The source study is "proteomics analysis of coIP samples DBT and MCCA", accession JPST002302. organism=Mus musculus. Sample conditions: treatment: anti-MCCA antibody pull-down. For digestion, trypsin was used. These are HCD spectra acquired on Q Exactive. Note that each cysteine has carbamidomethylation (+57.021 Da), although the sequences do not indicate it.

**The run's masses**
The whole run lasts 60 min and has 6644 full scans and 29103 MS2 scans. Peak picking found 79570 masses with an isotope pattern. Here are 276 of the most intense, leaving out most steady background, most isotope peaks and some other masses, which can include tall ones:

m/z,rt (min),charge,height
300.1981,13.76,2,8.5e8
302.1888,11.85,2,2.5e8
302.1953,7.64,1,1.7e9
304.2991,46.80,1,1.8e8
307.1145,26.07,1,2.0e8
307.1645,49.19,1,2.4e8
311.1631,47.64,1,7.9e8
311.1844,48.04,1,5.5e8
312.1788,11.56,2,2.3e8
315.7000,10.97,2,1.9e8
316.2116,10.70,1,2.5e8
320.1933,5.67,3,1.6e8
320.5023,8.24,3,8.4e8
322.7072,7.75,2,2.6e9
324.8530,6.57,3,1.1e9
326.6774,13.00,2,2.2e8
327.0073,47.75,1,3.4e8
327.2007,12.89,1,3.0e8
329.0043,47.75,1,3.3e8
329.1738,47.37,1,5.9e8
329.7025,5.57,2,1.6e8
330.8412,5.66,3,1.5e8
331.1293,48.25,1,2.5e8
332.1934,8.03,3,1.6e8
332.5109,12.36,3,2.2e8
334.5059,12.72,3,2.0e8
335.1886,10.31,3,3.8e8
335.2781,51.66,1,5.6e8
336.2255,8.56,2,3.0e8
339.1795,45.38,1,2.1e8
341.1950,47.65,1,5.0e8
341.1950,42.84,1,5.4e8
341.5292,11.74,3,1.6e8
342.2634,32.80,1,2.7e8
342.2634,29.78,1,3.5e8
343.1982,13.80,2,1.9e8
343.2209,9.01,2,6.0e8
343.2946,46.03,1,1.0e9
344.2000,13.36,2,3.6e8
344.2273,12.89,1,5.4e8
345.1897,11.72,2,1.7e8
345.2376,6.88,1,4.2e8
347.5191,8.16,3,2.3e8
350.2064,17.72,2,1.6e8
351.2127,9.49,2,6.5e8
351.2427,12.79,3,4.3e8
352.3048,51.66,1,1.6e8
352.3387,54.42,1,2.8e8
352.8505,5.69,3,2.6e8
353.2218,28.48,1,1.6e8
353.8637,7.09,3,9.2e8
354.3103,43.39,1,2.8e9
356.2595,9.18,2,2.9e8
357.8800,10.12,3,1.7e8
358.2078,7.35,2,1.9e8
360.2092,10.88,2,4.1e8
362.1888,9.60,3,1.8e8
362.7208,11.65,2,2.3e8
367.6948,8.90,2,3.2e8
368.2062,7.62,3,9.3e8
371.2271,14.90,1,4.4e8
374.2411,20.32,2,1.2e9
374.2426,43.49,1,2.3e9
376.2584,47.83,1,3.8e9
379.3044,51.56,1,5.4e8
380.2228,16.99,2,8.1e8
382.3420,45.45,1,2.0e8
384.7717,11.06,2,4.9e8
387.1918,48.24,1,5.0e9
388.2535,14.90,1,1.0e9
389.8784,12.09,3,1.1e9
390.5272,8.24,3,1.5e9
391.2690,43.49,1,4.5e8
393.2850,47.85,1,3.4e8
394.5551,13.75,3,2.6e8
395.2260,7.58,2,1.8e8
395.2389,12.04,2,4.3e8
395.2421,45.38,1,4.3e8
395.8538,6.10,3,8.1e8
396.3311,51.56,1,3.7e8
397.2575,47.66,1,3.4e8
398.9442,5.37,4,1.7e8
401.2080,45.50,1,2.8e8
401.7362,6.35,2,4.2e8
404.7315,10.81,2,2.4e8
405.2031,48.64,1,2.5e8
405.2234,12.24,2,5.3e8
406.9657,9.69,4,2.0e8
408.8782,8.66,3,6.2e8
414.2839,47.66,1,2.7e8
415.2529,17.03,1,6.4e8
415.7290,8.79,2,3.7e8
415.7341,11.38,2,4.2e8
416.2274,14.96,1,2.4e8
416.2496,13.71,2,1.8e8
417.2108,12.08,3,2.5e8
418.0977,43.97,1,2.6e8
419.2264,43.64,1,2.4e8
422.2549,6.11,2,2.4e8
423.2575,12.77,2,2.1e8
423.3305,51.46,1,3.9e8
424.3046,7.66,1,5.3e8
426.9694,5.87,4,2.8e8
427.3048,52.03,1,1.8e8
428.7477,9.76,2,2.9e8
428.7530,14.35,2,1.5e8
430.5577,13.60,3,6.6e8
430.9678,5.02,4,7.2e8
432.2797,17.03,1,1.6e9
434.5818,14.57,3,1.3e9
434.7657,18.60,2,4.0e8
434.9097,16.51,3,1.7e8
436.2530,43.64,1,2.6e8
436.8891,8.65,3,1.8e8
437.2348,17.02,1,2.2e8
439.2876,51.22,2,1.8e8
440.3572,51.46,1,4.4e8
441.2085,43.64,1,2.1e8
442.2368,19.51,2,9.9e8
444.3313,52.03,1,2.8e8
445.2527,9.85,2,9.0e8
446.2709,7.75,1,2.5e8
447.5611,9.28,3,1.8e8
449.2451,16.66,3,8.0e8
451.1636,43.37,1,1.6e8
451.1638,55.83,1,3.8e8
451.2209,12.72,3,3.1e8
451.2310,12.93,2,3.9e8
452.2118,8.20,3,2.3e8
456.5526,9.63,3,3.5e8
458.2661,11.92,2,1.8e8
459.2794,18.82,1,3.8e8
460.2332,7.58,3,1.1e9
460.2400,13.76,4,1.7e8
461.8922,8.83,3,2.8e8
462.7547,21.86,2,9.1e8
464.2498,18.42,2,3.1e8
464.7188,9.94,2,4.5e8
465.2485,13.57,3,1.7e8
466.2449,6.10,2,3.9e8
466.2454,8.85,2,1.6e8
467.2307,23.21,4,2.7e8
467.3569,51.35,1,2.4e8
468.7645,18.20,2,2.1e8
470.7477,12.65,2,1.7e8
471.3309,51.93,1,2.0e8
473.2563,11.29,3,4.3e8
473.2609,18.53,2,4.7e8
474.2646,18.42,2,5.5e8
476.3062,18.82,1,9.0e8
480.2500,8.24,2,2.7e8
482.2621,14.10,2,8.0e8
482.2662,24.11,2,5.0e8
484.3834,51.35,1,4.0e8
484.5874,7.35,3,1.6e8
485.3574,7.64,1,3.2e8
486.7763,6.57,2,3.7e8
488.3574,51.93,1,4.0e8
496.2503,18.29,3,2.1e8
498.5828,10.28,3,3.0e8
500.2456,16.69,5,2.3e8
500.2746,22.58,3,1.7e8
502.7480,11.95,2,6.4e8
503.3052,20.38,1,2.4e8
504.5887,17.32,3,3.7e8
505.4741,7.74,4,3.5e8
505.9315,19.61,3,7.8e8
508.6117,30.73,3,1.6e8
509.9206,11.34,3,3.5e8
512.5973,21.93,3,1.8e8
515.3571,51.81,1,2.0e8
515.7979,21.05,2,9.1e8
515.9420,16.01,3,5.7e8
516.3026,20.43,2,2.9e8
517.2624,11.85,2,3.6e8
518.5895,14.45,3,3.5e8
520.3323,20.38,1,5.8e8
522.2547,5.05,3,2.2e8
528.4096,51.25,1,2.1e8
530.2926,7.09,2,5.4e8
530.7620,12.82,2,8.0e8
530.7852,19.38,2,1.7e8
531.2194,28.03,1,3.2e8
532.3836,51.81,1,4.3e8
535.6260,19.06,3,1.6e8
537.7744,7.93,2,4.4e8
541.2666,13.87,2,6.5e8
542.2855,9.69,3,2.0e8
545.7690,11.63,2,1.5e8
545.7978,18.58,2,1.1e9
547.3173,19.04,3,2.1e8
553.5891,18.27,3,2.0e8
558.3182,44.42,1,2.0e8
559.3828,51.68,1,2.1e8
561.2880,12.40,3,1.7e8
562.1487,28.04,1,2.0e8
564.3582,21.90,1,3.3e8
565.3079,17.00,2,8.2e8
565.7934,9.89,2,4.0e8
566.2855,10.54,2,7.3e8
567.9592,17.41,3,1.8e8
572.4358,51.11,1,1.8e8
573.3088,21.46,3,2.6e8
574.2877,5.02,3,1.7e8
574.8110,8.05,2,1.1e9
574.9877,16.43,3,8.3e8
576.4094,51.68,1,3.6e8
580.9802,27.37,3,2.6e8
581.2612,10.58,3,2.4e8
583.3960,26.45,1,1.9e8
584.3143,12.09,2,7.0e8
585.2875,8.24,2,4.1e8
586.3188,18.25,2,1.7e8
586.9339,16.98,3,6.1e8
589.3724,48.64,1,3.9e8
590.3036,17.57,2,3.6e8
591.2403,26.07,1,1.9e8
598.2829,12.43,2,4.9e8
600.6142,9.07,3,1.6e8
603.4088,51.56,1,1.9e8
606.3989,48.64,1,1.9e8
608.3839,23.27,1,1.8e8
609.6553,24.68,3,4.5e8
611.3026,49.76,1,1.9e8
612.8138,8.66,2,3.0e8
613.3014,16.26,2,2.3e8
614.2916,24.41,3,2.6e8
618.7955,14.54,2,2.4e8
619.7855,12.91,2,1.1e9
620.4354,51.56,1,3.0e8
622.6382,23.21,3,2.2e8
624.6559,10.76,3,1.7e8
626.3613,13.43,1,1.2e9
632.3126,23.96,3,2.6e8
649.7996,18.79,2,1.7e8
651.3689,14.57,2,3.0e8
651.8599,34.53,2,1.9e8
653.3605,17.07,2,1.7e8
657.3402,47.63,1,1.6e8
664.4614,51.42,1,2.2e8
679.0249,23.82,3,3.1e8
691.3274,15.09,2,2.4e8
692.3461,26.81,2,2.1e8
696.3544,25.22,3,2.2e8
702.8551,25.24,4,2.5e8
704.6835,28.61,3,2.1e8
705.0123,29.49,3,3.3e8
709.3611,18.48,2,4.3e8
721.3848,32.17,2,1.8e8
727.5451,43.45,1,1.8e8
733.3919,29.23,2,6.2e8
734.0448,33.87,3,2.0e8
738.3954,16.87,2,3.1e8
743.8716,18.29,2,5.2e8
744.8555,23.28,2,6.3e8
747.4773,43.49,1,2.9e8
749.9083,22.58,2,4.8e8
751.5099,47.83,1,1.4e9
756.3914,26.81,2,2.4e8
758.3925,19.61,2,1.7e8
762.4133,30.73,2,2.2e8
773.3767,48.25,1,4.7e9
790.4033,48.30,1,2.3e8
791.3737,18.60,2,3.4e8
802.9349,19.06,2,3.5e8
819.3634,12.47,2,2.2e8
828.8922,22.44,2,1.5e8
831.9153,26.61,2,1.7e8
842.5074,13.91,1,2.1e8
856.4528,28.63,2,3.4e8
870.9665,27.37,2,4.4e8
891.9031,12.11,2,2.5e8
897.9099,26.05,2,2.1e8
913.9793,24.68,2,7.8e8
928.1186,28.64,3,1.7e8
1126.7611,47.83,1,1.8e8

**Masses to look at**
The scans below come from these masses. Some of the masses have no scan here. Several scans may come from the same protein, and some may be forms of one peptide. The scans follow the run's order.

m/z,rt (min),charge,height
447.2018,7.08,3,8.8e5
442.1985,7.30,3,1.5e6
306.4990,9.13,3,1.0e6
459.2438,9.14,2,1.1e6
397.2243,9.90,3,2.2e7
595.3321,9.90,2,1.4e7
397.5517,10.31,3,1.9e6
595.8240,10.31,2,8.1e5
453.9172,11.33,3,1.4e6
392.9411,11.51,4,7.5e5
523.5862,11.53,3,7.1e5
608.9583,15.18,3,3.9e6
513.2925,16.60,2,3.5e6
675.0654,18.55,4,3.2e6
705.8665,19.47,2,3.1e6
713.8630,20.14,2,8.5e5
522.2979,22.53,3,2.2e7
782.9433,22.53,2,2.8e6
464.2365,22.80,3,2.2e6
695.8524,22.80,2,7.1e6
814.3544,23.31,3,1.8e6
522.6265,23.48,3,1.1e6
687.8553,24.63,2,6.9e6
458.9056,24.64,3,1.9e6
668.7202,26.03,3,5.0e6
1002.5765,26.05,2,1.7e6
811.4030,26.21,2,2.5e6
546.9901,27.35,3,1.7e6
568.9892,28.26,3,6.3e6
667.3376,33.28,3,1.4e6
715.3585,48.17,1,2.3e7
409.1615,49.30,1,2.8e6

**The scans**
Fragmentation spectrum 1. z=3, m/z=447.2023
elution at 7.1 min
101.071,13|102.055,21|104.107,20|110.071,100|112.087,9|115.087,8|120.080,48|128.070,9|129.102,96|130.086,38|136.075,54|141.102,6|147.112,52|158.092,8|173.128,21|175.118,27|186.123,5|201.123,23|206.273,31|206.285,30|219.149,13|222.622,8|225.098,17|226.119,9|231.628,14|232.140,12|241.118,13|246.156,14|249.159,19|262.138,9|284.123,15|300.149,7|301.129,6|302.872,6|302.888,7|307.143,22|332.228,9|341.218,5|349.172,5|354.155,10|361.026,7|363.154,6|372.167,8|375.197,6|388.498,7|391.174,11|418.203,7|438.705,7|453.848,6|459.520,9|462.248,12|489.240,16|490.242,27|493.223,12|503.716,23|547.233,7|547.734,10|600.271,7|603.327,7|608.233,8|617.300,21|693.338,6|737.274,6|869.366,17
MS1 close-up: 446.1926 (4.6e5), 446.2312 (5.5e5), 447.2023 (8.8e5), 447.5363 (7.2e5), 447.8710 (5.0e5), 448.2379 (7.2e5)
Potential peptides: {"VFSHNM[+31.9898]VGSSDK": "85%"}
Peak annotations: immonium H = 110.071; y1-H2O = 129.102; y1 = 147.112; immonium F = 120.080; y1-NH3 = 130.086; y9++ = 503.716; y8 = 869.366; a2 = 219.149; y5 = 493.223; internal FSH-H2O = 354.155; y2 = 262.138; internal FSH = 372.167; y10++ = 547.233; y3 = 349.172

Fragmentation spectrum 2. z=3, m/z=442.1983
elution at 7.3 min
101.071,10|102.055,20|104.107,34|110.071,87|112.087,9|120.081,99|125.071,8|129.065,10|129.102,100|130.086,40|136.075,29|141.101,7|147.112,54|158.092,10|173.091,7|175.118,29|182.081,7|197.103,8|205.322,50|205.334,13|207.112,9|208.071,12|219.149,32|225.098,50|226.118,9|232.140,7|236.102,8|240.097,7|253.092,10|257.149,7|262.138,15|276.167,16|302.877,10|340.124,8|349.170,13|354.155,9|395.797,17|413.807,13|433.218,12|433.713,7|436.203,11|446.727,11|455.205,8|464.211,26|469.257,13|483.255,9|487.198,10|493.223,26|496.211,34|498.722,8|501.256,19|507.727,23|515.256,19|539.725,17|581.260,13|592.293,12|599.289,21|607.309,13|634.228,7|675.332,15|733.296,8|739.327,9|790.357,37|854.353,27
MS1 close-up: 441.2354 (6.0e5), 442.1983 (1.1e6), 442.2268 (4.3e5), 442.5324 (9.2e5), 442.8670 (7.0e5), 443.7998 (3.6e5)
Against scan 1, this peptide measures about 15.01 Da lighter. Recurring here: scan 1's y1, y2, y3 and y5. Moved by the same mass, divided by the ion's charge: that scan's y8 to 854.353, y9++ to 496.211, y10++ to 539.725.
Potential peptides: {"VFSHN[+0.9840]M[+15.9949]VGSSDK": "99%"}
Peak annotations: y1-H2O = 129.102; immonium F = 120.081; immonium H = 110.071; y1 = 147.112; y1-NH3 = 130.086; y8-CH4SO = 790.357; y9++ = 496.211; a2 = 219.149; y8 = 854.353; y9-CH4SO++ = 464.211; y5 = 493.223; y10-CH4SO++ = 507.727; y10++ = 539.725; y7-CH4SO = 675.332; y2 = 262.138; y3 = 349.170; y6 = 592.293; y4 = 436.203; y7 = 739.327; internal SHN[+0.9840] = 340.124; b6 = 733.296

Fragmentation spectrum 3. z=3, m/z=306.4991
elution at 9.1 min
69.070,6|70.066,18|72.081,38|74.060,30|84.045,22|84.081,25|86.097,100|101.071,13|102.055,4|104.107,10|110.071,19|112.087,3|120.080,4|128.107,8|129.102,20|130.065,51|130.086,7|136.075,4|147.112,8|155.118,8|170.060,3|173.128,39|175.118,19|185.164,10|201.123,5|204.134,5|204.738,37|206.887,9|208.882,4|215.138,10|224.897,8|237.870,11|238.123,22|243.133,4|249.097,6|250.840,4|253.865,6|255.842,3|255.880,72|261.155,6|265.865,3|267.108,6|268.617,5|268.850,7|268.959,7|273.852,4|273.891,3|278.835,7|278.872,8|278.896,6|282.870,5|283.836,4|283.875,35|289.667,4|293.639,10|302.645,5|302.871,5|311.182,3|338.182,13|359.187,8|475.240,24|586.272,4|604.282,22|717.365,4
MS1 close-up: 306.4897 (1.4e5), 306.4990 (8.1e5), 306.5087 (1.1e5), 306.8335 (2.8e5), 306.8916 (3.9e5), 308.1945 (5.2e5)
Potential peptides: {"TVLEHYR": "98%"}
Peak annotations: immonium L/I = 86.097; a2 = 173.128; immonium V = 72.081; a1 = 74.060; y3 = 475.240; y3++ = 238.123; immonium E-H2O = 84.045; y4 = 604.282; y1 = 175.118; immonium H = 110.071; y2 = 338.182; y4-H2O++ = 293.639; internal LE-CO = 215.138; y5++ = 359.187; internal EH-H2O = 249.097; internal EH = 267.108; y4++ = 302.645; b2 = 201.123; immonium E = 102.055; immonium Y = 136.075; y5 = 717.365; y4-H2O = 586.272; internal LE = 243.133; immonium R-NH3 = 112.087

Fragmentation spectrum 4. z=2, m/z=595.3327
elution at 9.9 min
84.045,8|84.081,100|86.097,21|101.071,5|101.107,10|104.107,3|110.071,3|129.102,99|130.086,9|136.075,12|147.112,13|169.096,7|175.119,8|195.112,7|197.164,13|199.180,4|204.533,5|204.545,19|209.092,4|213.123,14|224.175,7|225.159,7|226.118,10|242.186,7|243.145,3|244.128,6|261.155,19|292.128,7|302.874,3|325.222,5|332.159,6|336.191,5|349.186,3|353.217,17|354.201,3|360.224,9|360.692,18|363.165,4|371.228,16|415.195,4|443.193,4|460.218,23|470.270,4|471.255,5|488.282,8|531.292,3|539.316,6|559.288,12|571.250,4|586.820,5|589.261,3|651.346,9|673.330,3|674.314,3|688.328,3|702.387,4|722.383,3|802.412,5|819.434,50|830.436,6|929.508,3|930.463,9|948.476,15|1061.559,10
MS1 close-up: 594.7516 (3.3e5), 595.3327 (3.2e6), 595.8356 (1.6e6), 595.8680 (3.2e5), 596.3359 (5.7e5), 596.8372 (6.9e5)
Potential peptides: {"KLEPAYQVNK": "99%"}
Peak annotations: immonium K-NH3 = 84.081; y1-H2O = 129.102; y7 = 819.434; internal PAYQ = 460.218; immonium L/I = 86.097; y2 = 261.155; b3-H2O = 353.217; b3 = 371.228; y8 = 948.476; y1 = 147.112; immonium Y = 136.075; internal PAYQV = 559.288; a1 = 101.107; y9 = 1061.559; y1-NH3 = 130.086; y5 = 651.346; y8-H2O = 930.463; y3 = 360.224; y4 = 488.282; immonium E-H2O = 84.045; b2 = 242.186; b2-H2O = 224.175; b2-NH3 = 225.159; internal YQ = 292.128; internal PA = 169.096; b7 = 830.436; internal PAY = 332.159; y2-NH3 = 244.128; b5 = 539.316; y4-NH3 = 471.255; immonium Q = 101.071; precursor-NH3++ = 586.820; y7-NH3 = 802.412; b6 = 702.387; internal AYQ = 363.165; y4-H2O = 470.270; b8 = 929.508; y6 = 722.383; b3-NH3 = 354.201; y2-H2O = 243.145; internal PAYQVN = 673.330

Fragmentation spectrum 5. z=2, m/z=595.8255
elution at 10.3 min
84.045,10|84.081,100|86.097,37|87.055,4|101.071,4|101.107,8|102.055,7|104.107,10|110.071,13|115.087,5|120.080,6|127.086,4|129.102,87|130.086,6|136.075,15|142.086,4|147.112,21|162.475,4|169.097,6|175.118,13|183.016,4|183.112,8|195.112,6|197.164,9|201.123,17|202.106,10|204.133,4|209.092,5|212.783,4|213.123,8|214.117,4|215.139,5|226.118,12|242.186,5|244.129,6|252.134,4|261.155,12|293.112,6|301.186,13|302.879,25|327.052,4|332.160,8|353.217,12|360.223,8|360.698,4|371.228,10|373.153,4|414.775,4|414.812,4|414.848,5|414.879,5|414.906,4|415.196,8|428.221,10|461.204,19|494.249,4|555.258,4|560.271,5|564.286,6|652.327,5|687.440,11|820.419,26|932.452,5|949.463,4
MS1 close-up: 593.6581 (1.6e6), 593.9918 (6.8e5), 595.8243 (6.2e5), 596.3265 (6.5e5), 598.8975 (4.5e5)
Against scan 4, the neutral mass is about 0.99 Da heavier. The peaks in common include that scan's b2, b3, y1, y2 and y3. Moved by the same mass: that scan's y5 to 652.327, y7 to 820.419, y8 to 949.463.
Potential peptides: {"KLEPAYQ[+0.9840]VNK": "98%"}
Peak annotations: immonium K-NH3 = 84.081; y1-H2O = 129.102; immonium L/I = 86.097; y7 = 820.419; y1 = 147.112; internal EPAY = 461.204; immonium Y = 136.075; y2 = 261.155; b3-H2O = 353.217; immonium E-H2O = 84.045; b3 = 371.228; a1 = 101.107; internal PAY = 332.160; y3 = 360.223; immonium E = 102.055; y1-NH3 = 130.086; y2-NH3 = 244.129; y5 = 652.327; internal PAYQ[+0.9840]V = 560.271; b2 = 242.186; y8 = 949.463; immonium N = 87.055

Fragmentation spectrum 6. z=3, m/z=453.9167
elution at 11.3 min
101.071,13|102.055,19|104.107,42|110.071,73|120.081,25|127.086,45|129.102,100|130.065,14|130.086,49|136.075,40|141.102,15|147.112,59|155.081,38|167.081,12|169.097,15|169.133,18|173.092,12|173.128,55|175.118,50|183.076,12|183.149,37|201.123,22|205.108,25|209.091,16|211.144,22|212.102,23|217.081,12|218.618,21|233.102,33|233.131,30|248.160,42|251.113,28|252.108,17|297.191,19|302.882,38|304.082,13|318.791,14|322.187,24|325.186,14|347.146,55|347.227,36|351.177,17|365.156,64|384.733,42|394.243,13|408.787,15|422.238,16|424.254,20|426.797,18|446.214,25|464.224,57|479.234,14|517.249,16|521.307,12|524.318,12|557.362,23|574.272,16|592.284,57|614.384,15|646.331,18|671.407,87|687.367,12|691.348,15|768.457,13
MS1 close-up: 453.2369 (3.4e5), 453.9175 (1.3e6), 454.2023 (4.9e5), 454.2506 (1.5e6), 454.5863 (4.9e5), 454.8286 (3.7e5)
Potential peptides: {"[+42.0106]-AHNVAGPGGPIVTK": "90%"}
Peak annotations: y1-H2O = 129.102; y7 = 671.407; immonium H = 110.071; b3 = 365.156; y1 = 147.112; b4 = 464.224; b6 = 592.284; b3-H2O = 347.146; internal VT-CO = 173.128; y1-NH3 = 130.086; internal GP-CO = 127.086; y8++ = 384.733; y2 = 248.160; internal GP = 155.081; internal PI-CO = 183.149; y3 = 347.227; b2-H2O = 233.102; b2 = 251.113; b4-H2O = 446.214; y5 = 557.362; internal GPG = 212.102; internal VT = 201.123; internal PI = 211.144; internal HN = 252.108; internal HNV = 351.177; b5-H2O = 517.249; internal PGGPI = 422.238; b6-H2O = 574.272; y6 = 614.384; internal VAGP = 325.186; y8 = 768.457; internal PGGPIV = 521.307

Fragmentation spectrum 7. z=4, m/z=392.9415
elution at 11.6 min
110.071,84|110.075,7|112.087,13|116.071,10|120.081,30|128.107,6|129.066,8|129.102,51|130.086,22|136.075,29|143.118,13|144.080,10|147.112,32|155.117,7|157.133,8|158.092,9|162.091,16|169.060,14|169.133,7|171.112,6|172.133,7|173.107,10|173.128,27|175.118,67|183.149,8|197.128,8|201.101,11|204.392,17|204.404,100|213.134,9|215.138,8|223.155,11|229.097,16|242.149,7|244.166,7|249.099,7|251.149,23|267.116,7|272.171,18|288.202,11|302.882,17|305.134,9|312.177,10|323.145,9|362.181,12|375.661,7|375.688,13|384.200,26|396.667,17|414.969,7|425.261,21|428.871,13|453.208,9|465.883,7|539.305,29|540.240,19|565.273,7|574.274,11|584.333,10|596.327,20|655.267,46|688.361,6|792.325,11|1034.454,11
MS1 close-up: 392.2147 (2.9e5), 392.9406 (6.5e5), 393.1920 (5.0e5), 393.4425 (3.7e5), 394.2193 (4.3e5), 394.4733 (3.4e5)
Potential peptides: {"VGQHLQ[+0.9840]LHDSYDR": "95%"}
Peak annotations: immonium H = 110.071; y1 = 175.118; a2 = 129.102; y5 = 655.267; immonium Y = 136.075; y4 = 540.240; y6++ = 396.667; y10+++ = 428.871; immonium R-NH3 = 112.087; y8 = 1034.454; y9++ = 574.274; y6 = 792.325; y3 = 453.208; y1-NH3 = 158.092; internal GQH = 323.145

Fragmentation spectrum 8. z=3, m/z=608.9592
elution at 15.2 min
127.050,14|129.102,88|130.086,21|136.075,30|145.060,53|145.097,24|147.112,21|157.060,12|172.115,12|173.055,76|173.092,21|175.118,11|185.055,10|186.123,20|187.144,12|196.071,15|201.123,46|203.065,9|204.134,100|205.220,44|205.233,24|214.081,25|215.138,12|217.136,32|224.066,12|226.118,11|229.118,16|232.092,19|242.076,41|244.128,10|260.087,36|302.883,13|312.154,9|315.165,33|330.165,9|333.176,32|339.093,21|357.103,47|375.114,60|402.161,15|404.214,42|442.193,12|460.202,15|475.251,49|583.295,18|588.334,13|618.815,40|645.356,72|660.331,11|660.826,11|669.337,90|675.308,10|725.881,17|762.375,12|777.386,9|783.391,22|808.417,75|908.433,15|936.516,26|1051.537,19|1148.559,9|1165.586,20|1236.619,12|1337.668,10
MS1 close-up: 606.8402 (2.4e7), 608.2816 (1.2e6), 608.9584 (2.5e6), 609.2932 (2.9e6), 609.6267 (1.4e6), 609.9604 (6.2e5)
Potential peptides: {"DGSDITANDKYGLAAEGK": "99%"}
Peak annotations: y2 = 204.134; y13++ = 669.337; y1-H2O = 129.102; b2 = 173.055; y8 = 808.417; y7 = 645.356; b4 = 375.114; a2 = 145.060; y5 = 475.251; b4-H2O = 357.103; internal DI-CO = 201.123; y4 = 404.214; b3-H2O = 242.076; y12++ = 618.815; b3 = 260.087; y3-H2O = 315.165; y3 = 333.176; immonium Y = 136.075; y9 = 936.516; internal TA-CO = 145.097; y15++ = 783.391; y1-NH3 = 130.086; y1 = 147.112; internal TA = 173.092; y11 = 1165.586; y2-H2O = 186.123; y10 = 1051.537; a3 = 232.092; y11++ = 583.295; y14++ = 725.881; internal DI = 229.118; internal TAND = 402.161; y6 = 588.334; internal IT = 215.138; internal IT-CO = 187.144; y12 = 1236.619; y13-NH3++ = 660.826; y13-H2O++ = 660.331; internal SD-H2O = 185.055; y13 = 1337.668; internal DK = 244.128; internal DIT-H2O = 312.154; y11-NH3 = 1148.559; internal SD = 203.065; internal DIT = 330.165

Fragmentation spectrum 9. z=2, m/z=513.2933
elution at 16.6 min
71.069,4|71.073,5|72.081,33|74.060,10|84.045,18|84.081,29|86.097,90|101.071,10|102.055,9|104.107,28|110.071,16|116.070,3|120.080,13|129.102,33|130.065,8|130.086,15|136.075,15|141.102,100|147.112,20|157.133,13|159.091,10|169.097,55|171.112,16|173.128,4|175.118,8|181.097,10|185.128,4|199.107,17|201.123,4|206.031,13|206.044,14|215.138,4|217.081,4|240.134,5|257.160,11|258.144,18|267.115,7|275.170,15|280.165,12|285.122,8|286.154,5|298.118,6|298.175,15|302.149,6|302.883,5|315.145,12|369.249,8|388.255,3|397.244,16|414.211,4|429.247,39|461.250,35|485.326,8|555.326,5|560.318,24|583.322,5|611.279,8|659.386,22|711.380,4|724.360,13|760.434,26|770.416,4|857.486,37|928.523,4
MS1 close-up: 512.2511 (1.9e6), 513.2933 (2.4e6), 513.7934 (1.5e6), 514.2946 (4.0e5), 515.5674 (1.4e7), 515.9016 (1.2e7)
Potential peptides: {"PAPTVVWQK": "99%"}
Peak annotations: a2 = 141.102; b2 = 169.097; y7++ = 429.247; y7 = 857.486; y3 = 461.250; immonium V = 72.081; y1-H2O = 129.102; immonium K-NH3 = 84.081; y6 = 760.434; y4 = 560.318; y5 = 659.386; y1 = 147.112; immonium Q-NH3 = 84.045; y2-NH3 = 258.144; internal PT = 199.107; internal PT-CO = 171.112; internal PTVV = 397.244; internal PTV = 298.175; y2 = 275.170; y1-NH3 = 130.086; internal PTV-H2O = 280.165; internal WQ = 315.145; y2-H2O = 257.160; immonium T = 74.060; internal PT-H2O = 181.097; immonium W = 159.091; immonium Q = 101.071; internal VW = 286.154; internal PTVVW = 583.322; internal PTVVWQ = 711.380; internal TV = 201.123; internal TV-CO = 173.128; y8 = 928.523; internal VWQ = 414.211

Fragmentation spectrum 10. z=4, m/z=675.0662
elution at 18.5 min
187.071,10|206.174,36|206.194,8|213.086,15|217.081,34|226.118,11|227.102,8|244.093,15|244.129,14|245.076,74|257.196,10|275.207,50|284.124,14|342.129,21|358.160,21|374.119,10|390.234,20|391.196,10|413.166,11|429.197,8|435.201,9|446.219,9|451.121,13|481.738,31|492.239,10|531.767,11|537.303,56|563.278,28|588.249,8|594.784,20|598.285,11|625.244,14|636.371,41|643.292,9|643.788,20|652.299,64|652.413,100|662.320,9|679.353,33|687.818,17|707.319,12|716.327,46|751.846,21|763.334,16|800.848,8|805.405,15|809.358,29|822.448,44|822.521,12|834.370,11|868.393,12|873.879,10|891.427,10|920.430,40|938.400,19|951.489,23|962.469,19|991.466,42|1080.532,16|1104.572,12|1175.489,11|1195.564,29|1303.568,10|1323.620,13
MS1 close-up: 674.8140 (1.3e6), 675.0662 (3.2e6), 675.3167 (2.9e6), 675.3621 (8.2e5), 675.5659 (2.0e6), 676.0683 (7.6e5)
Potential peptides: {"KASTGPHPDAPEDAGADEEWVFDKK": "99%"}
Peak annotations: b13++ = 652.299; y4 = 537.303; y2 = 275.207; b15++ = 716.327; y6 = 822.448; y5 = 636.371; b7 = 679.353; b10++ = 481.738; y9 = 1195.564; b17++ = 809.358; y7 = 951.489; internal PED = 342.129; b16++ = 751.846; y3 = 390.234; b13-NH3++ = 643.788; b12++ = 594.784; b10 = 962.469; b19++ = 938.400; b14++ = 687.818; y8 = 1080.532; internal DAG = 244.093; internal PD = 213.086; internal DK = 244.129; internal PDAPED = 625.244; internal PDA = 284.124; y11 = 1323.620; y15++ = 868.393; b15-H2O++ = 707.319; internal DAPE = 413.166; y9++ = 598.285; y8-H2O++ = 531.767; internal FDK = 391.196; internal DEE = 374.119; b9 = 891.427; y2-H2O = 257.196; internal DA = 187.071; b18++ = 873.879; b13-H2O++ = 643.292; y11++ = 662.320; b9++ = 446.219; b13+++ = 435.201; b17-NH3++ = 800.848; internal PE = 227.102
Likely co-fragmented peptide: DELADEIANSSGK (2+, m/z 674.81): b2 = 245.076; b3 = 358.160; b4 = 429.197; y5 = 492.239; y6 = 563.278; y8 = 805.405; y9 = 920.430; y10 = 991.466

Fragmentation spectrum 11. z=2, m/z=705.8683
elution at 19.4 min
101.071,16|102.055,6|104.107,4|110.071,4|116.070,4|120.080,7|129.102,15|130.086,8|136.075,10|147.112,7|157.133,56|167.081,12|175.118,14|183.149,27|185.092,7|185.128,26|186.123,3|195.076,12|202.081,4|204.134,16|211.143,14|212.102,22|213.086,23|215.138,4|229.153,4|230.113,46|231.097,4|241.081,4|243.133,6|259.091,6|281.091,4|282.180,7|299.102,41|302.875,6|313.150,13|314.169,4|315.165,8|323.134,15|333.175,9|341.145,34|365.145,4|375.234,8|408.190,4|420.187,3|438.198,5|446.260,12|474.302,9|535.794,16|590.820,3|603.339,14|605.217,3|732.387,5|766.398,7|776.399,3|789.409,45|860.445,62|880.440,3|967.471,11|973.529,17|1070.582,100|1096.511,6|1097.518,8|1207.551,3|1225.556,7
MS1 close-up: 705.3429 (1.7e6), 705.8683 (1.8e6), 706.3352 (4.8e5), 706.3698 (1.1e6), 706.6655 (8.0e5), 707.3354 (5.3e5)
Potential peptides: {"[+26.0157]-EGQPLAGEEVSIR": "80%"}
Peak annotations: y10 = 1070.582; y8 = 860.445; internal LA-CO = 157.133; y7 = 789.409; b3 = 341.145; internal PL-CO = 183.149; internal LA = 185.128; b2 = 213.086; y9 = 973.529; y10++ = 535.794; immonium Q = 101.071; b3-H2O = 323.134; internal PL = 211.143; y1 = 175.118; y5 = 603.339; a3 = 313.150; b2-H2O = 195.076; y4 = 474.302; y3 = 375.234; internal PLA = 282.180; a2 = 185.092; immonium E = 102.055; internal EE = 259.091; b4 = 438.198; y6 = 732.387; internal EE-H2O = 241.081; internal EE-CO = 231.097; b4-H2O = 420.187; y11-H2O++ = 590.820

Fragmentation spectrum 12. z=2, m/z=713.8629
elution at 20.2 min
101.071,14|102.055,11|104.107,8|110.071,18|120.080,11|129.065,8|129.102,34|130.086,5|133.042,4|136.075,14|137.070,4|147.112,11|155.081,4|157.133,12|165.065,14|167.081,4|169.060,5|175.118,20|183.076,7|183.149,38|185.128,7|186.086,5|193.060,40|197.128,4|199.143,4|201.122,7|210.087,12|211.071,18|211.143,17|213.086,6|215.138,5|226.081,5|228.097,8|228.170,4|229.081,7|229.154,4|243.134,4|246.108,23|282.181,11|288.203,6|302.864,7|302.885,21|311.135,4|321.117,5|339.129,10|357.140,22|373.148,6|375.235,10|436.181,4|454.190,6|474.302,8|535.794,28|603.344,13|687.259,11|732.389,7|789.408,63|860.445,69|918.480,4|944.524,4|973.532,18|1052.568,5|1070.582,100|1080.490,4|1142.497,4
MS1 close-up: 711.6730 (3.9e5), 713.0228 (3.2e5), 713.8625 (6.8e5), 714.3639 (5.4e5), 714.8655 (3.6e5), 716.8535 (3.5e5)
Potential peptides: {"[+42.0106]-EGQPLAGEEVSIR": "75%"}
Peak annotations: y10 = 1070.582; y8 = 860.445; y7 = 789.408; internal PL-CO = 183.149; y10++ = 535.794; b3 = 357.140; y1 = 175.118; y9 = 973.532; b2-H2O = 211.071; internal PL = 211.143; immonium Q = 101.071; y5 = 603.344; internal LA-CO = 157.133; immonium E = 102.055; internal PLA = 282.181; y3 = 375.235; b3-H2O = 339.129; y4 = 474.302; internal AG = 129.065; internal SI = 201.122; internal LA = 185.128; b2 = 229.081; y6 = 732.389; b4 = 454.190; y2 = 288.203; internal GQ = 186.086; y10-H2O = 1052.568; b4-H2O = 436.181

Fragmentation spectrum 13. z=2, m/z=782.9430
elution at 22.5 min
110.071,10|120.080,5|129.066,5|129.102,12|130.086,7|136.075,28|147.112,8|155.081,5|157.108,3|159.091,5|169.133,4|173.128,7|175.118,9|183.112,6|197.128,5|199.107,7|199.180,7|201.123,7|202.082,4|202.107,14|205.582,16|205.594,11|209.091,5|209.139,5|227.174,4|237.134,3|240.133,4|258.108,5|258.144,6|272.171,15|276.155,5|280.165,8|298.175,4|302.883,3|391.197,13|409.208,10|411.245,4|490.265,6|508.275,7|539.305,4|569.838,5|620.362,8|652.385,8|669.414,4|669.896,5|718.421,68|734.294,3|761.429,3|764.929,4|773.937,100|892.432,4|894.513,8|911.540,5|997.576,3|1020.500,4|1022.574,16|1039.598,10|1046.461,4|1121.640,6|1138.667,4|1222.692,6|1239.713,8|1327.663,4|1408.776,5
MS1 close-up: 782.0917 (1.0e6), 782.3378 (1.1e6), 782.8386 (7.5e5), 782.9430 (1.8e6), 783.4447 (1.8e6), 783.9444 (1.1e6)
Potential peptides: {"EPVTVQEILQRPR": "99%"}
Peak annotations: precursor-H2O++ = 773.937; y12++ = 718.421; y8-NH3 = 1022.574; y2 = 272.171; y8 = 1039.598; b4-H2O = 409.208; y1 = 175.118; y10++ = 620.362; y7-NH3 = 894.513; y10 = 1239.713; y5-NH3 = 652.385; internal IL-CO = 199.180; internal VT = 201.123; internal VT-CO = 173.128; b5-H2O = 508.275; a2 = 199.107; y9-NH3 = 1121.640; y10-NH3 = 1222.692; internal VT-H2O = 183.112; y9++ = 569.838; b2-H2O = 209.091; y7 = 911.540; y11++ = 669.896; internal QE = 258.108; internal PV = 197.128; y9 = 1138.667; y3-NH3 = 411.245; y4-NH3 = 539.305; y5 = 669.414; internal IL = 227.174; a3 = 298.175; internal PV-CO = 169.133; y1-H2O = 157.108

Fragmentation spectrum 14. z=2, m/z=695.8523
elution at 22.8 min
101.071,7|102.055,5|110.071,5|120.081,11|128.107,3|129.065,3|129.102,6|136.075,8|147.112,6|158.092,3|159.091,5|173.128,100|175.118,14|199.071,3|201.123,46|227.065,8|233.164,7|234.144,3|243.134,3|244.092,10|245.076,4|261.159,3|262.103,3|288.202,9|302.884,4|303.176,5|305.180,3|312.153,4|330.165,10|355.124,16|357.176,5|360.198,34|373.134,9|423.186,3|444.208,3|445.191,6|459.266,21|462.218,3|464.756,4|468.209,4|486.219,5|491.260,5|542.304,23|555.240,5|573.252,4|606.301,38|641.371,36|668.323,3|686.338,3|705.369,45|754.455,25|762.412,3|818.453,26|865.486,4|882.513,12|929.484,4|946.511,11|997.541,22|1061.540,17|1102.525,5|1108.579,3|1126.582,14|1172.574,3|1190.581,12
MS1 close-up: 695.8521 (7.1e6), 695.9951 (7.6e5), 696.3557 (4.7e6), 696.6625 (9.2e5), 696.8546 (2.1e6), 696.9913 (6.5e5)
Potential peptides: {"SLEDQLVM[+15.9949]VGQR": "99%"}
Peak annotations: a2 = 173.128; b2 = 201.123; y6 = 705.369; y5 = 606.301; y6-CH4SO = 641.371; y3 = 360.198; y7 = 818.453; y7-CH4SO = 754.455; y5-CH4SO = 542.304; y9-CH4SO = 997.541; y4 = 459.266; y9 = 1061.540; internal EDQ-H2O = 355.124; y1 = 175.118; y10-CH4SO = 1126.582; y10 = 1190.581; y8-CH4SO = 882.513; y8 = 946.511; internal DQ = 244.092; b3 = 330.165; internal EDQ = 373.134; internal ED-H2O = 227.065; immonium Q = 101.071; b4 = 445.191; immonium E = 102.055; b5-H2O = 555.240; y2 = 303.176; internal DQL = 357.176; internal LEDQ = 486.219; y8-NH3 = 929.484; internal ED = 245.076; b3-H2O = 312.153; b5 = 573.252; internal LE = 243.134; b6-H2O = 668.323; y1-NH3 = 158.092; b6 = 686.338; y10-H2O = 1172.574

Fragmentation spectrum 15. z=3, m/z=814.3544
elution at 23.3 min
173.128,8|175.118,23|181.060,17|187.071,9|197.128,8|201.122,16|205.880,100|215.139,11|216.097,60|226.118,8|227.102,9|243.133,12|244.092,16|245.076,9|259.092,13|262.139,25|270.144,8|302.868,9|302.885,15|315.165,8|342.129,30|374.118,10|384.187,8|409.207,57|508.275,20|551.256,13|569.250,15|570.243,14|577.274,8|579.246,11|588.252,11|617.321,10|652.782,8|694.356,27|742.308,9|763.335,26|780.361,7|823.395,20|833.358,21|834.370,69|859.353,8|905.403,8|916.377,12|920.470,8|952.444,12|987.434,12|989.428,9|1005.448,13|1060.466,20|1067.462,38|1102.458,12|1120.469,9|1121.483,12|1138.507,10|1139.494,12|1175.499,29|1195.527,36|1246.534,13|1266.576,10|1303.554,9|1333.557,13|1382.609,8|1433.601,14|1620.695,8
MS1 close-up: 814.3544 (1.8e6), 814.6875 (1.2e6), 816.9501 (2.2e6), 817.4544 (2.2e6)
Potential peptides: {"ASTGPHPDAPEDAGADEEWVFDK": "99%"}
Peak annotations: b9 = 834.370; y3 = 409.207; y8 = 1067.462; y10 = 1195.527; internal PED = 342.129; b12 = 1175.499; y5 = 694.356; b8 = 763.335; y2 = 262.139; b11 = 1060.466; y4 = 508.275; y6 = 823.395; internal DAG = 244.092; b13 = 1246.534; internal EE = 259.092; b6 = 551.256; y9-NH3 = 1121.483; y7 = 952.444; b12++ = 588.252; b12-H2O++ = 579.246; y11 = 1266.576; internal DEE = 374.118; y9 = 1138.507; internal DA = 187.071; internal PE = 227.102; internal ED = 245.076; b14 = 1303.554

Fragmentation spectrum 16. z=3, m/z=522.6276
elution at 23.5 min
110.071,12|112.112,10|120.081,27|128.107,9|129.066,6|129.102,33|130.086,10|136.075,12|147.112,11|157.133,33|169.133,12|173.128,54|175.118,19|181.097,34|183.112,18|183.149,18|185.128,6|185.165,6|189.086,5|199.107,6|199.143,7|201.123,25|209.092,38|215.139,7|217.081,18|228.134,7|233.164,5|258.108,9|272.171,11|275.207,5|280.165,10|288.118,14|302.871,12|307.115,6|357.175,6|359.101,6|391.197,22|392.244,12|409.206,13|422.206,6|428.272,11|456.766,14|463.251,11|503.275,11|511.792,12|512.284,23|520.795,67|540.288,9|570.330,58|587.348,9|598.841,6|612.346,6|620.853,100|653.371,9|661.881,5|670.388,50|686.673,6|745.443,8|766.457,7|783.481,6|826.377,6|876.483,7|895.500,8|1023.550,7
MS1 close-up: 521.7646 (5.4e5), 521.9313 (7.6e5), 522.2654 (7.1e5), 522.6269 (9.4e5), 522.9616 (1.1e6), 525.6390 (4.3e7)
Compared with scan 13, the neutral mass is about 0.99 Da heavier. Recurring here: that scan's y1 and y2. Moved by the same mass, divided by the ion's charge: that scan's y9++ to 570.330, y10++ to 620.853.
Potential peptides: {"EPVTVQEILQ[+0.9840]RPR": "98%"}
Peak annotations: y10++ = 620.853; y8++ = 520.795; y9++ = 570.330; internal VT-CO = 173.128; b2-H2O = 209.092; internal VT = 201.123; y8-NH3++ = 512.284; y1 = 175.118; internal VT-H2O = 183.112; y7++ = 456.766; b4-H2O = 409.206; y8-H2O++ = 511.792; y6++ = 392.244; y2 = 272.171; y3 = 428.272; y5-NH3 = 653.371; internal QE = 258.108; y4-NH3 = 540.288; y7-NH3 = 895.500; y6-NH3 = 766.457; internal VQ = 228.134; y8-NH3 = 1023.550; y6 = 783.481; internal VQE = 357.175; a2 = 199.107

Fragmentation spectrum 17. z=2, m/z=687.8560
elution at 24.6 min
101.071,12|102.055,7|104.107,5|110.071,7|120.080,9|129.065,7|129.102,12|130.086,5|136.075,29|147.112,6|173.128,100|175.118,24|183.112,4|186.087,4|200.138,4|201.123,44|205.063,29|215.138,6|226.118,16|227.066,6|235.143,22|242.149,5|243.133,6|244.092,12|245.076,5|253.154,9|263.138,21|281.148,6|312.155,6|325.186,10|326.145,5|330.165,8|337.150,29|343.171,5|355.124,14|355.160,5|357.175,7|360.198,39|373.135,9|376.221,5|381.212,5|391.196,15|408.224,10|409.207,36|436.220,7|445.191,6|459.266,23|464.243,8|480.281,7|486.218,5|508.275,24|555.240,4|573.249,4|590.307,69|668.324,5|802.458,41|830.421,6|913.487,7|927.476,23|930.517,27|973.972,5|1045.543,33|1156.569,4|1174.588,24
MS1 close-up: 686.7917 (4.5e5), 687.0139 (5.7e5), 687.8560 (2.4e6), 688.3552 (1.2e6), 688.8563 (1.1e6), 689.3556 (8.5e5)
Relative to scan 14, the neutral mass is about 15.99 Da lighter. Recurring here: that scan's b2, b3, b4, b5, y1, y3 and y4. Moved by the same mass: that scan's y5 to 590.307, y7 to 802.458, y8 to 930.517, y9 to 1045.543, y10 to 1174.588.
Potential peptides: {"SLEDQLVMVGQR": "99%"}
Peak annotations: a2 = 173.128; y5 = 590.307; b2 = 201.123; y7 = 802.458; y3 = 360.198; y9 = 1045.543; y8 = 930.517; y1 = 175.118; y10 = 1174.588; y4 = 459.266; internal EDQ-H2O = 355.124; immonium Q = 101.071; internal DQ = 244.092; internal EDQ = 373.135; b3 = 330.165; immonium E = 102.055; internal DQL = 357.175; y8-NH3 = 913.487; internal LE-CO = 215.138; internal ED-H2O = 227.066; b3-H2O = 312.155; internal LE = 243.133; b4 = 445.191; internal QL = 242.149; b6-H2O = 668.324; y3-NH3 = 343.171; internal ED = 245.076; internal LEDQ = 486.218; b5 = 573.249; b2-H2O = 183.112; b5-H2O = 555.240; internal GQ = 186.087; y10-H2O = 1156.569

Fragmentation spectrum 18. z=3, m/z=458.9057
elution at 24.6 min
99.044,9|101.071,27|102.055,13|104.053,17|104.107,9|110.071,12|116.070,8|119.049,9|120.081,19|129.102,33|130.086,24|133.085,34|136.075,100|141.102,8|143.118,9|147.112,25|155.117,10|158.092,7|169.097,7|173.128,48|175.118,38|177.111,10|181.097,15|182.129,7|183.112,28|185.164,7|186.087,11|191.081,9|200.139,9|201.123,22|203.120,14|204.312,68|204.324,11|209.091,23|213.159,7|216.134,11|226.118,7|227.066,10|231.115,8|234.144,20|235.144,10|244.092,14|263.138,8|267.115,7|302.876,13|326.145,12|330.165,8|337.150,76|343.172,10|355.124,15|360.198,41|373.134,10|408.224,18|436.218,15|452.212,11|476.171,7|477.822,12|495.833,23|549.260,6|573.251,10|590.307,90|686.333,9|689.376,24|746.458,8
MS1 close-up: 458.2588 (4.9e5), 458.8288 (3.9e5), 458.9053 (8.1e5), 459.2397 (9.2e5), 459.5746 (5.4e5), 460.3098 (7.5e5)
The same neutral mass as scan 17, at another charge and at about the same time. Recurring here: that scan's b2, b3, b5, y1, y3 and y5.
Potential peptides: {"SLEDQLVMVGQR": "99%"}
Peak annotations: y5 = 590.307; a2 = 173.128; y3 = 360.198; y1 = 175.118; b2-H2O = 183.112; immonium Q = 101.071; y6 = 689.376; b2 = 201.123; immonium M = 104.053; internal EDQ-H2O = 355.124; immonium E = 102.055; y3-NH3 = 343.172; internal EDQ = 373.134; b5 = 573.251; b6 = 686.333; b3 = 330.165; y1-NH3 = 158.092

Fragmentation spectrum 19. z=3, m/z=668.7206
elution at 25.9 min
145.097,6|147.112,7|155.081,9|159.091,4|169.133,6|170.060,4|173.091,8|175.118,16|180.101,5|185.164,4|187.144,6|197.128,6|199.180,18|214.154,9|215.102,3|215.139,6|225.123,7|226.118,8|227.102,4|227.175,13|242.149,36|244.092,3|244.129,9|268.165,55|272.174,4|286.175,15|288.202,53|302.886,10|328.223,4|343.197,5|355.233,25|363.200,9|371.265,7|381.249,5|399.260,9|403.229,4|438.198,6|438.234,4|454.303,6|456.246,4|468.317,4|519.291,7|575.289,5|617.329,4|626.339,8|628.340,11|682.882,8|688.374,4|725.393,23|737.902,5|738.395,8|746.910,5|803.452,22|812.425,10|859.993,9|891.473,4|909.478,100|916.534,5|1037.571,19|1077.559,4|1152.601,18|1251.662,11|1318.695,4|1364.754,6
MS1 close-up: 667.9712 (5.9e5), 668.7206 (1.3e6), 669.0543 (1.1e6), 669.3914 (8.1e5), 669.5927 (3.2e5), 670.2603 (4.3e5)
Potential peptides: {"ATLILQIVDKPSPPQDIR": "99%"}
Peak annotations: y8 = 909.478; b3-H2O = 268.165; y2 = 288.202; internal LQ = 242.149; internal ILQ = 355.233; y6 = 725.393; y14++ = 803.452; y9 = 1037.571; y10 = 1152.601; internal LI-CO = 199.180; y1 = 175.118; b3 = 286.175; internal LI = 227.175; y11 = 1251.662; y5 = 628.340; y7 = 812.425; internal DK = 244.129; y15++ = 859.993; y6++ = 363.200; internal LQ-CO = 214.154; b4 = 399.260; b2-H2O = 155.081; internal PQ = 226.118; y12++ = 682.882; y13-NH3++ = 738.395; b2 = 173.091; y11++ = 626.339; y9++ = 519.291; a4 = 371.265; internal PPQD = 438.198; internal TL-CO = 187.144; internal TL = 215.139; y12 = 1364.754; a2 = 145.097; internal LQIV = 454.303; internal TL-H2O = 197.128; y13++ = 746.910; b4-H2O = 381.249; internal VDK = 343.197; y16++ = 916.534; y13-H2O++ = 737.902; internal LILQ = 468.317; internal QIVD = 456.246; y3 = 403.229; internal TLI = 328.223; y11-H2O++ = 617.329; y8-H2O = 891.473; internal VD = 215.102; internal QD = 244.092

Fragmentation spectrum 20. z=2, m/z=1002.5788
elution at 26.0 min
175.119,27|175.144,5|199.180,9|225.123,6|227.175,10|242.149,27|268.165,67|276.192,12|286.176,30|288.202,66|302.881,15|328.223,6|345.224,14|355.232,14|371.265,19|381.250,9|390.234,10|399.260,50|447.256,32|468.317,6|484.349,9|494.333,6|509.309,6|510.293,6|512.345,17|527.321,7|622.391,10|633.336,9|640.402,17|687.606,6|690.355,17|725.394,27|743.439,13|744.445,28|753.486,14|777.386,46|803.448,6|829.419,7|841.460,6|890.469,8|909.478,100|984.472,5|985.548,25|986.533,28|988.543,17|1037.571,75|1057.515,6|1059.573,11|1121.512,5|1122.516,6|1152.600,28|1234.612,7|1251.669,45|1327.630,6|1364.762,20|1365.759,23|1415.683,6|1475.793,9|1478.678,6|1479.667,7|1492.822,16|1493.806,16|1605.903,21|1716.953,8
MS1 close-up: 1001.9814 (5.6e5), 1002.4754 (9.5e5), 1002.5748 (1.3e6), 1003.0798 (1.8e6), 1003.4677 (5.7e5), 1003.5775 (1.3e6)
The same neutral mass as scan 19, in a different charge state and at about the same time. Shared peaks include that scan's y2, y6, y8, y9, y10, y11, y12 and y14++.
Potential peptides: {"ATLILQIVDKPSPPQDIR": "99%"}
Peak annotations: y8 = 909.478; y9 = 1037.571; b3-H2O = 268.165; y2 = 288.202; b4 = 399.260; y11 = 1251.669; b3 = 286.176; y10 = 1152.600; internal LQ = 242.149; y6 = 725.394; y1 = 175.119; y12 isotope = 1365.759; y14 = 1605.903; y12 = 1364.762; a4 = 371.265; b6 = 640.402; b5 = 512.345; y13 = 1492.822; b7 = 753.486; internal ILQ = 355.232; b6-H2O = 622.391; internal LI = 227.175; internal LI-CO = 199.180; b4-H2O = 381.250; a5 = 484.349; y13-NH3 = 1475.793; b16 = 1716.953; internal TLI = 328.223; b5-H2O = 494.333; y14++ = 803.448; internal LILQ = 468.317

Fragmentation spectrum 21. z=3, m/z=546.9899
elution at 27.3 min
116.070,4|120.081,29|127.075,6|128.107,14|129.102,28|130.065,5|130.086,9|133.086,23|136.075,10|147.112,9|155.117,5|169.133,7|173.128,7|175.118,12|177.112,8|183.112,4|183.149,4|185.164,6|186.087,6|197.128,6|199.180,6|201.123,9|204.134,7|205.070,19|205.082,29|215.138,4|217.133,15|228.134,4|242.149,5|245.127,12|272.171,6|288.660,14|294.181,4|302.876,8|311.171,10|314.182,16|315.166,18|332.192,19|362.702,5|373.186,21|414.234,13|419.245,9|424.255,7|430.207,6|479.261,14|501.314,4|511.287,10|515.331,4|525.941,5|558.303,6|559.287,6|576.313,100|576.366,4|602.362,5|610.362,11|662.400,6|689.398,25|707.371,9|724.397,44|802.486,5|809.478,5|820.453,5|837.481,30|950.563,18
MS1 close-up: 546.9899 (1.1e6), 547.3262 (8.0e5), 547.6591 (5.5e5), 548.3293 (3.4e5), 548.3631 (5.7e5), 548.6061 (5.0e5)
Potential peptides: {"KVGEPVNLLIPFQGK": "99%"}
Peak annotations: y5 = 576.313; b7 = 724.397; b8 = 837.481; immonium F = 120.081; y1-H2O = 129.102; y6 = 689.398; internal PFQ = 373.186; y3 = 332.192; y3-NH3 = 315.166; b9 = 950.563; y3-H2O = 314.182; internal PF-CO = 217.133; y5++ = 288.660; y4 = 479.261; b4 = 414.234; internal PF = 245.127; internal PVN = 311.171; b5 = 511.287; y1 = 147.112; y1-NH3 = 130.086; b7-NH3 = 707.371; b8++ = 419.245; y2 = 204.134; internal PV-CO = 169.133; internal PVNL = 424.255; internal PV = 197.128; y5-NH3 = 559.287; internal PFQG = 430.207; internal QG = 186.087; b7++ = 362.702; y7 = 802.486; b8-NH3 = 820.453; internal NL = 228.134

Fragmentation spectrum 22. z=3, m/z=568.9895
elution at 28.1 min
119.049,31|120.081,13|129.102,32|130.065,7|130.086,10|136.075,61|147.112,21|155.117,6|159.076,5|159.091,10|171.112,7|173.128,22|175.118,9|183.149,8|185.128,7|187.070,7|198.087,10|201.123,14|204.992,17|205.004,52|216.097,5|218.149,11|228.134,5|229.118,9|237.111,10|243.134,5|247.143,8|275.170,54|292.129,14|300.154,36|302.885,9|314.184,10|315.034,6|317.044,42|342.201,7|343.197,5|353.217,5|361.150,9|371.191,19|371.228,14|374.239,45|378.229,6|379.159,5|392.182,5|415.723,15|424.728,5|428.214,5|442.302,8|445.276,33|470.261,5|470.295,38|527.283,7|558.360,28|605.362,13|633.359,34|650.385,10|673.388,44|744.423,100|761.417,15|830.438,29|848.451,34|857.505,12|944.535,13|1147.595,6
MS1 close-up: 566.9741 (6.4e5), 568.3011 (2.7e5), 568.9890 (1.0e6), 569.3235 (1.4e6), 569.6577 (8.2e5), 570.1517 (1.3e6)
Potential peptides: {"KLEVYQSIADLAVGAK": "99%"}
Peak annotations: y8 = 744.423; immonium Y = 136.075; y3 = 275.170; y4 = 374.239; y7 = 673.388; b4 = 470.295; internal IAD = 300.154; b7 = 848.451; b5 = 633.359; y5 = 445.276; y1-H2O = 129.102; b7-H2O = 830.438; y6 = 558.360; y1 = 147.112; internal ADLA = 371.191; b7-H2O++ = 415.723; b6 = 761.417; y2-NH3 = 201.123; b3 = 371.228; internal YQ = 292.129; a5 = 605.362; y10 = 944.535; y9 = 857.505; y2 = 218.149; internal QS-H2O = 198.087; y1-NH3 = 130.086; internal EV = 229.118; internal YQS-H2O = 361.150; a4 = 442.302; internal LEV = 342.201; internal AV = 171.112; internal IA = 185.128; internal AD = 187.070; b10 = 1147.595; internal EVY = 392.182; internal LE = 243.134; b3-H2O = 353.217; b7++ = 424.728; internal YQS = 379.159; internal AVG = 228.134; internal AD-CO = 159.076; internal QS = 216.097

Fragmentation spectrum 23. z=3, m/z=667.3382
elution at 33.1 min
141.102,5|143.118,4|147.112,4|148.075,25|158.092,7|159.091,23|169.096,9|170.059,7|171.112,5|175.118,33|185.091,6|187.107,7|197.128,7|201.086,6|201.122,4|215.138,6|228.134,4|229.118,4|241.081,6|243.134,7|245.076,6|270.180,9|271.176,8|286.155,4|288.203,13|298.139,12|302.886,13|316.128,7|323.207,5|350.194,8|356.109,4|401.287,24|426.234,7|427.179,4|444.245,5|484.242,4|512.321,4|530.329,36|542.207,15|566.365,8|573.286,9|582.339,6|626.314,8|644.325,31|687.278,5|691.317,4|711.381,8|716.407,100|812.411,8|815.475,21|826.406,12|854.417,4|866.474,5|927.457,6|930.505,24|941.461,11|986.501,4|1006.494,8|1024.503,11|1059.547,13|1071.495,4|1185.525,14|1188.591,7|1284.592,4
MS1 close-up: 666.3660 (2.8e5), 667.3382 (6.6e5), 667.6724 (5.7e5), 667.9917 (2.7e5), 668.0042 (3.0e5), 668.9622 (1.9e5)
Potential peptides: {"DSKLEAPAEEDVWEILR": "99%"}
Peak annotations: y5 = 716.407; y4 = 530.329; y1 = 175.118; b6 = 644.325; y7 = 930.505; y3 = 401.287; immonium W = 159.091; y6 = 815.475; internal PAEED = 542.207; b11 = 1185.525; y8 = 1059.547; y2 = 288.203; internal EAP = 298.139; b9 = 941.461; internal AP = 169.096; b5 = 573.286; b6-H2O = 626.314; b8 = 812.411; y5-NH3++ = 350.194; y2-NH3 = 271.176; internal WE = 316.128; internal LE = 243.134; y1-NH3 = 158.092; y9 = 1188.591; b4-H2O = 426.234; internal ED = 245.076; internal LE-CO = 215.138; internal EA = 201.086; b4 = 444.245; internal AP-CO = 141.102; internal PAEE = 427.179; y4-H2O = 512.321; internal VW = 286.155; b12 = 1284.592

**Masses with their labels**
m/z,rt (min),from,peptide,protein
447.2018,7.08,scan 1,VFSHNM[+31.9898]VGSSDK,Mybpc3
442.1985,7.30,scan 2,VFSHN[+0.9840]M[+15.9949]VGSSDK,Mybpc3
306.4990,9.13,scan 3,TVLEHYR,Mybpc3
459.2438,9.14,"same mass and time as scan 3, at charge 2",TVLEHYR,Mybpc3
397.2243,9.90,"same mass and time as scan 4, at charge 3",KLEPAYQVNK,Mybpc3
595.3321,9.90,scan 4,KLEPAYQVNK,Mybpc3
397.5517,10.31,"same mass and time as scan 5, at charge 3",KLEPAYQ[+0.9840]VNK,Mybpc3
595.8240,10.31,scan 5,KLEPAYQ[+0.9840]VNK,Mybpc3
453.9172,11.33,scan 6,[+42.0106]-AHNVAGPGGPIVTK,Mybpc3
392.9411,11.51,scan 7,VGQHLQ[+0.9840]LHDSYDR,Mybpc3
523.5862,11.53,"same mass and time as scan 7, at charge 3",VGQHLQ[+0.9840]LHDSYDR,Mybpc3
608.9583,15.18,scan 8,DGSDITANDKYGLAAEGK,Mybpc3
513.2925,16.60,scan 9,PAPTVVWQK,Mybpc3
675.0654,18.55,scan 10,KASTGPHPDAPEDAGADEEWVFDKK,a variant or close relative of Mybpc3
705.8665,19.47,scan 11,[+26.0157]-EGQPLAGEEVSIR (uncertain),"Mybpc3, if the peptide is right"
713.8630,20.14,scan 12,[+42.0106]-EGQPLAGEEVSIR (uncertain),"Mybpc3, if the peptide is right"
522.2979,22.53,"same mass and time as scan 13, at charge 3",EPVTVQEILQRPR,Mybpc3
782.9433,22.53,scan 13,EPVTVQEILQRPR,Mybpc3
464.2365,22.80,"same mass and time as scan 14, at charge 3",SLEDQLVM[+15.9949]VGQR,Mybpc3
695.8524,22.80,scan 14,SLEDQLVM[+15.9949]VGQR,Mybpc3
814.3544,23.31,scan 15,ASTGPHPDAPEDAGADEEWVFDK,a variant or close relative of Mybpc3
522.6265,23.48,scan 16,EPVTVQEILQ[+0.9840]RPR,Mybpc3
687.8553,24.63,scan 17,SLEDQLVMVGQR,Mybpc3
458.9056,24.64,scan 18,SLEDQLVMVGQR,Mybpc3
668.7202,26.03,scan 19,ATLILQIVDKPSPPQDIR,Mybpc3
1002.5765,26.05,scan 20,ATLILQIVDKPSPPQDIR,Mybpc3
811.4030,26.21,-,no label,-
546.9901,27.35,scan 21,KVGEPVNLLIPFQGK,Mybpc3
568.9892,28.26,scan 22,KLEVYQSIADLAVGAK,Mybpc3
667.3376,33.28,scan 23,DSKLEAPAEEDVWEILR,Mybpc3
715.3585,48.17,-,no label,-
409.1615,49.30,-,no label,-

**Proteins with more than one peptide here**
- Scans 1, 2, 3, 4, 5, 6, 7, 8, 9, 10, 13, 14, 15, 16, 17, 18, 19, 20, 21, 22 and 23: 15 peptides of Myosin-binding protein C, cardiac-type (Mybpc3, O70468) or of its close relatives. Scans 11 and 12 may belong here too.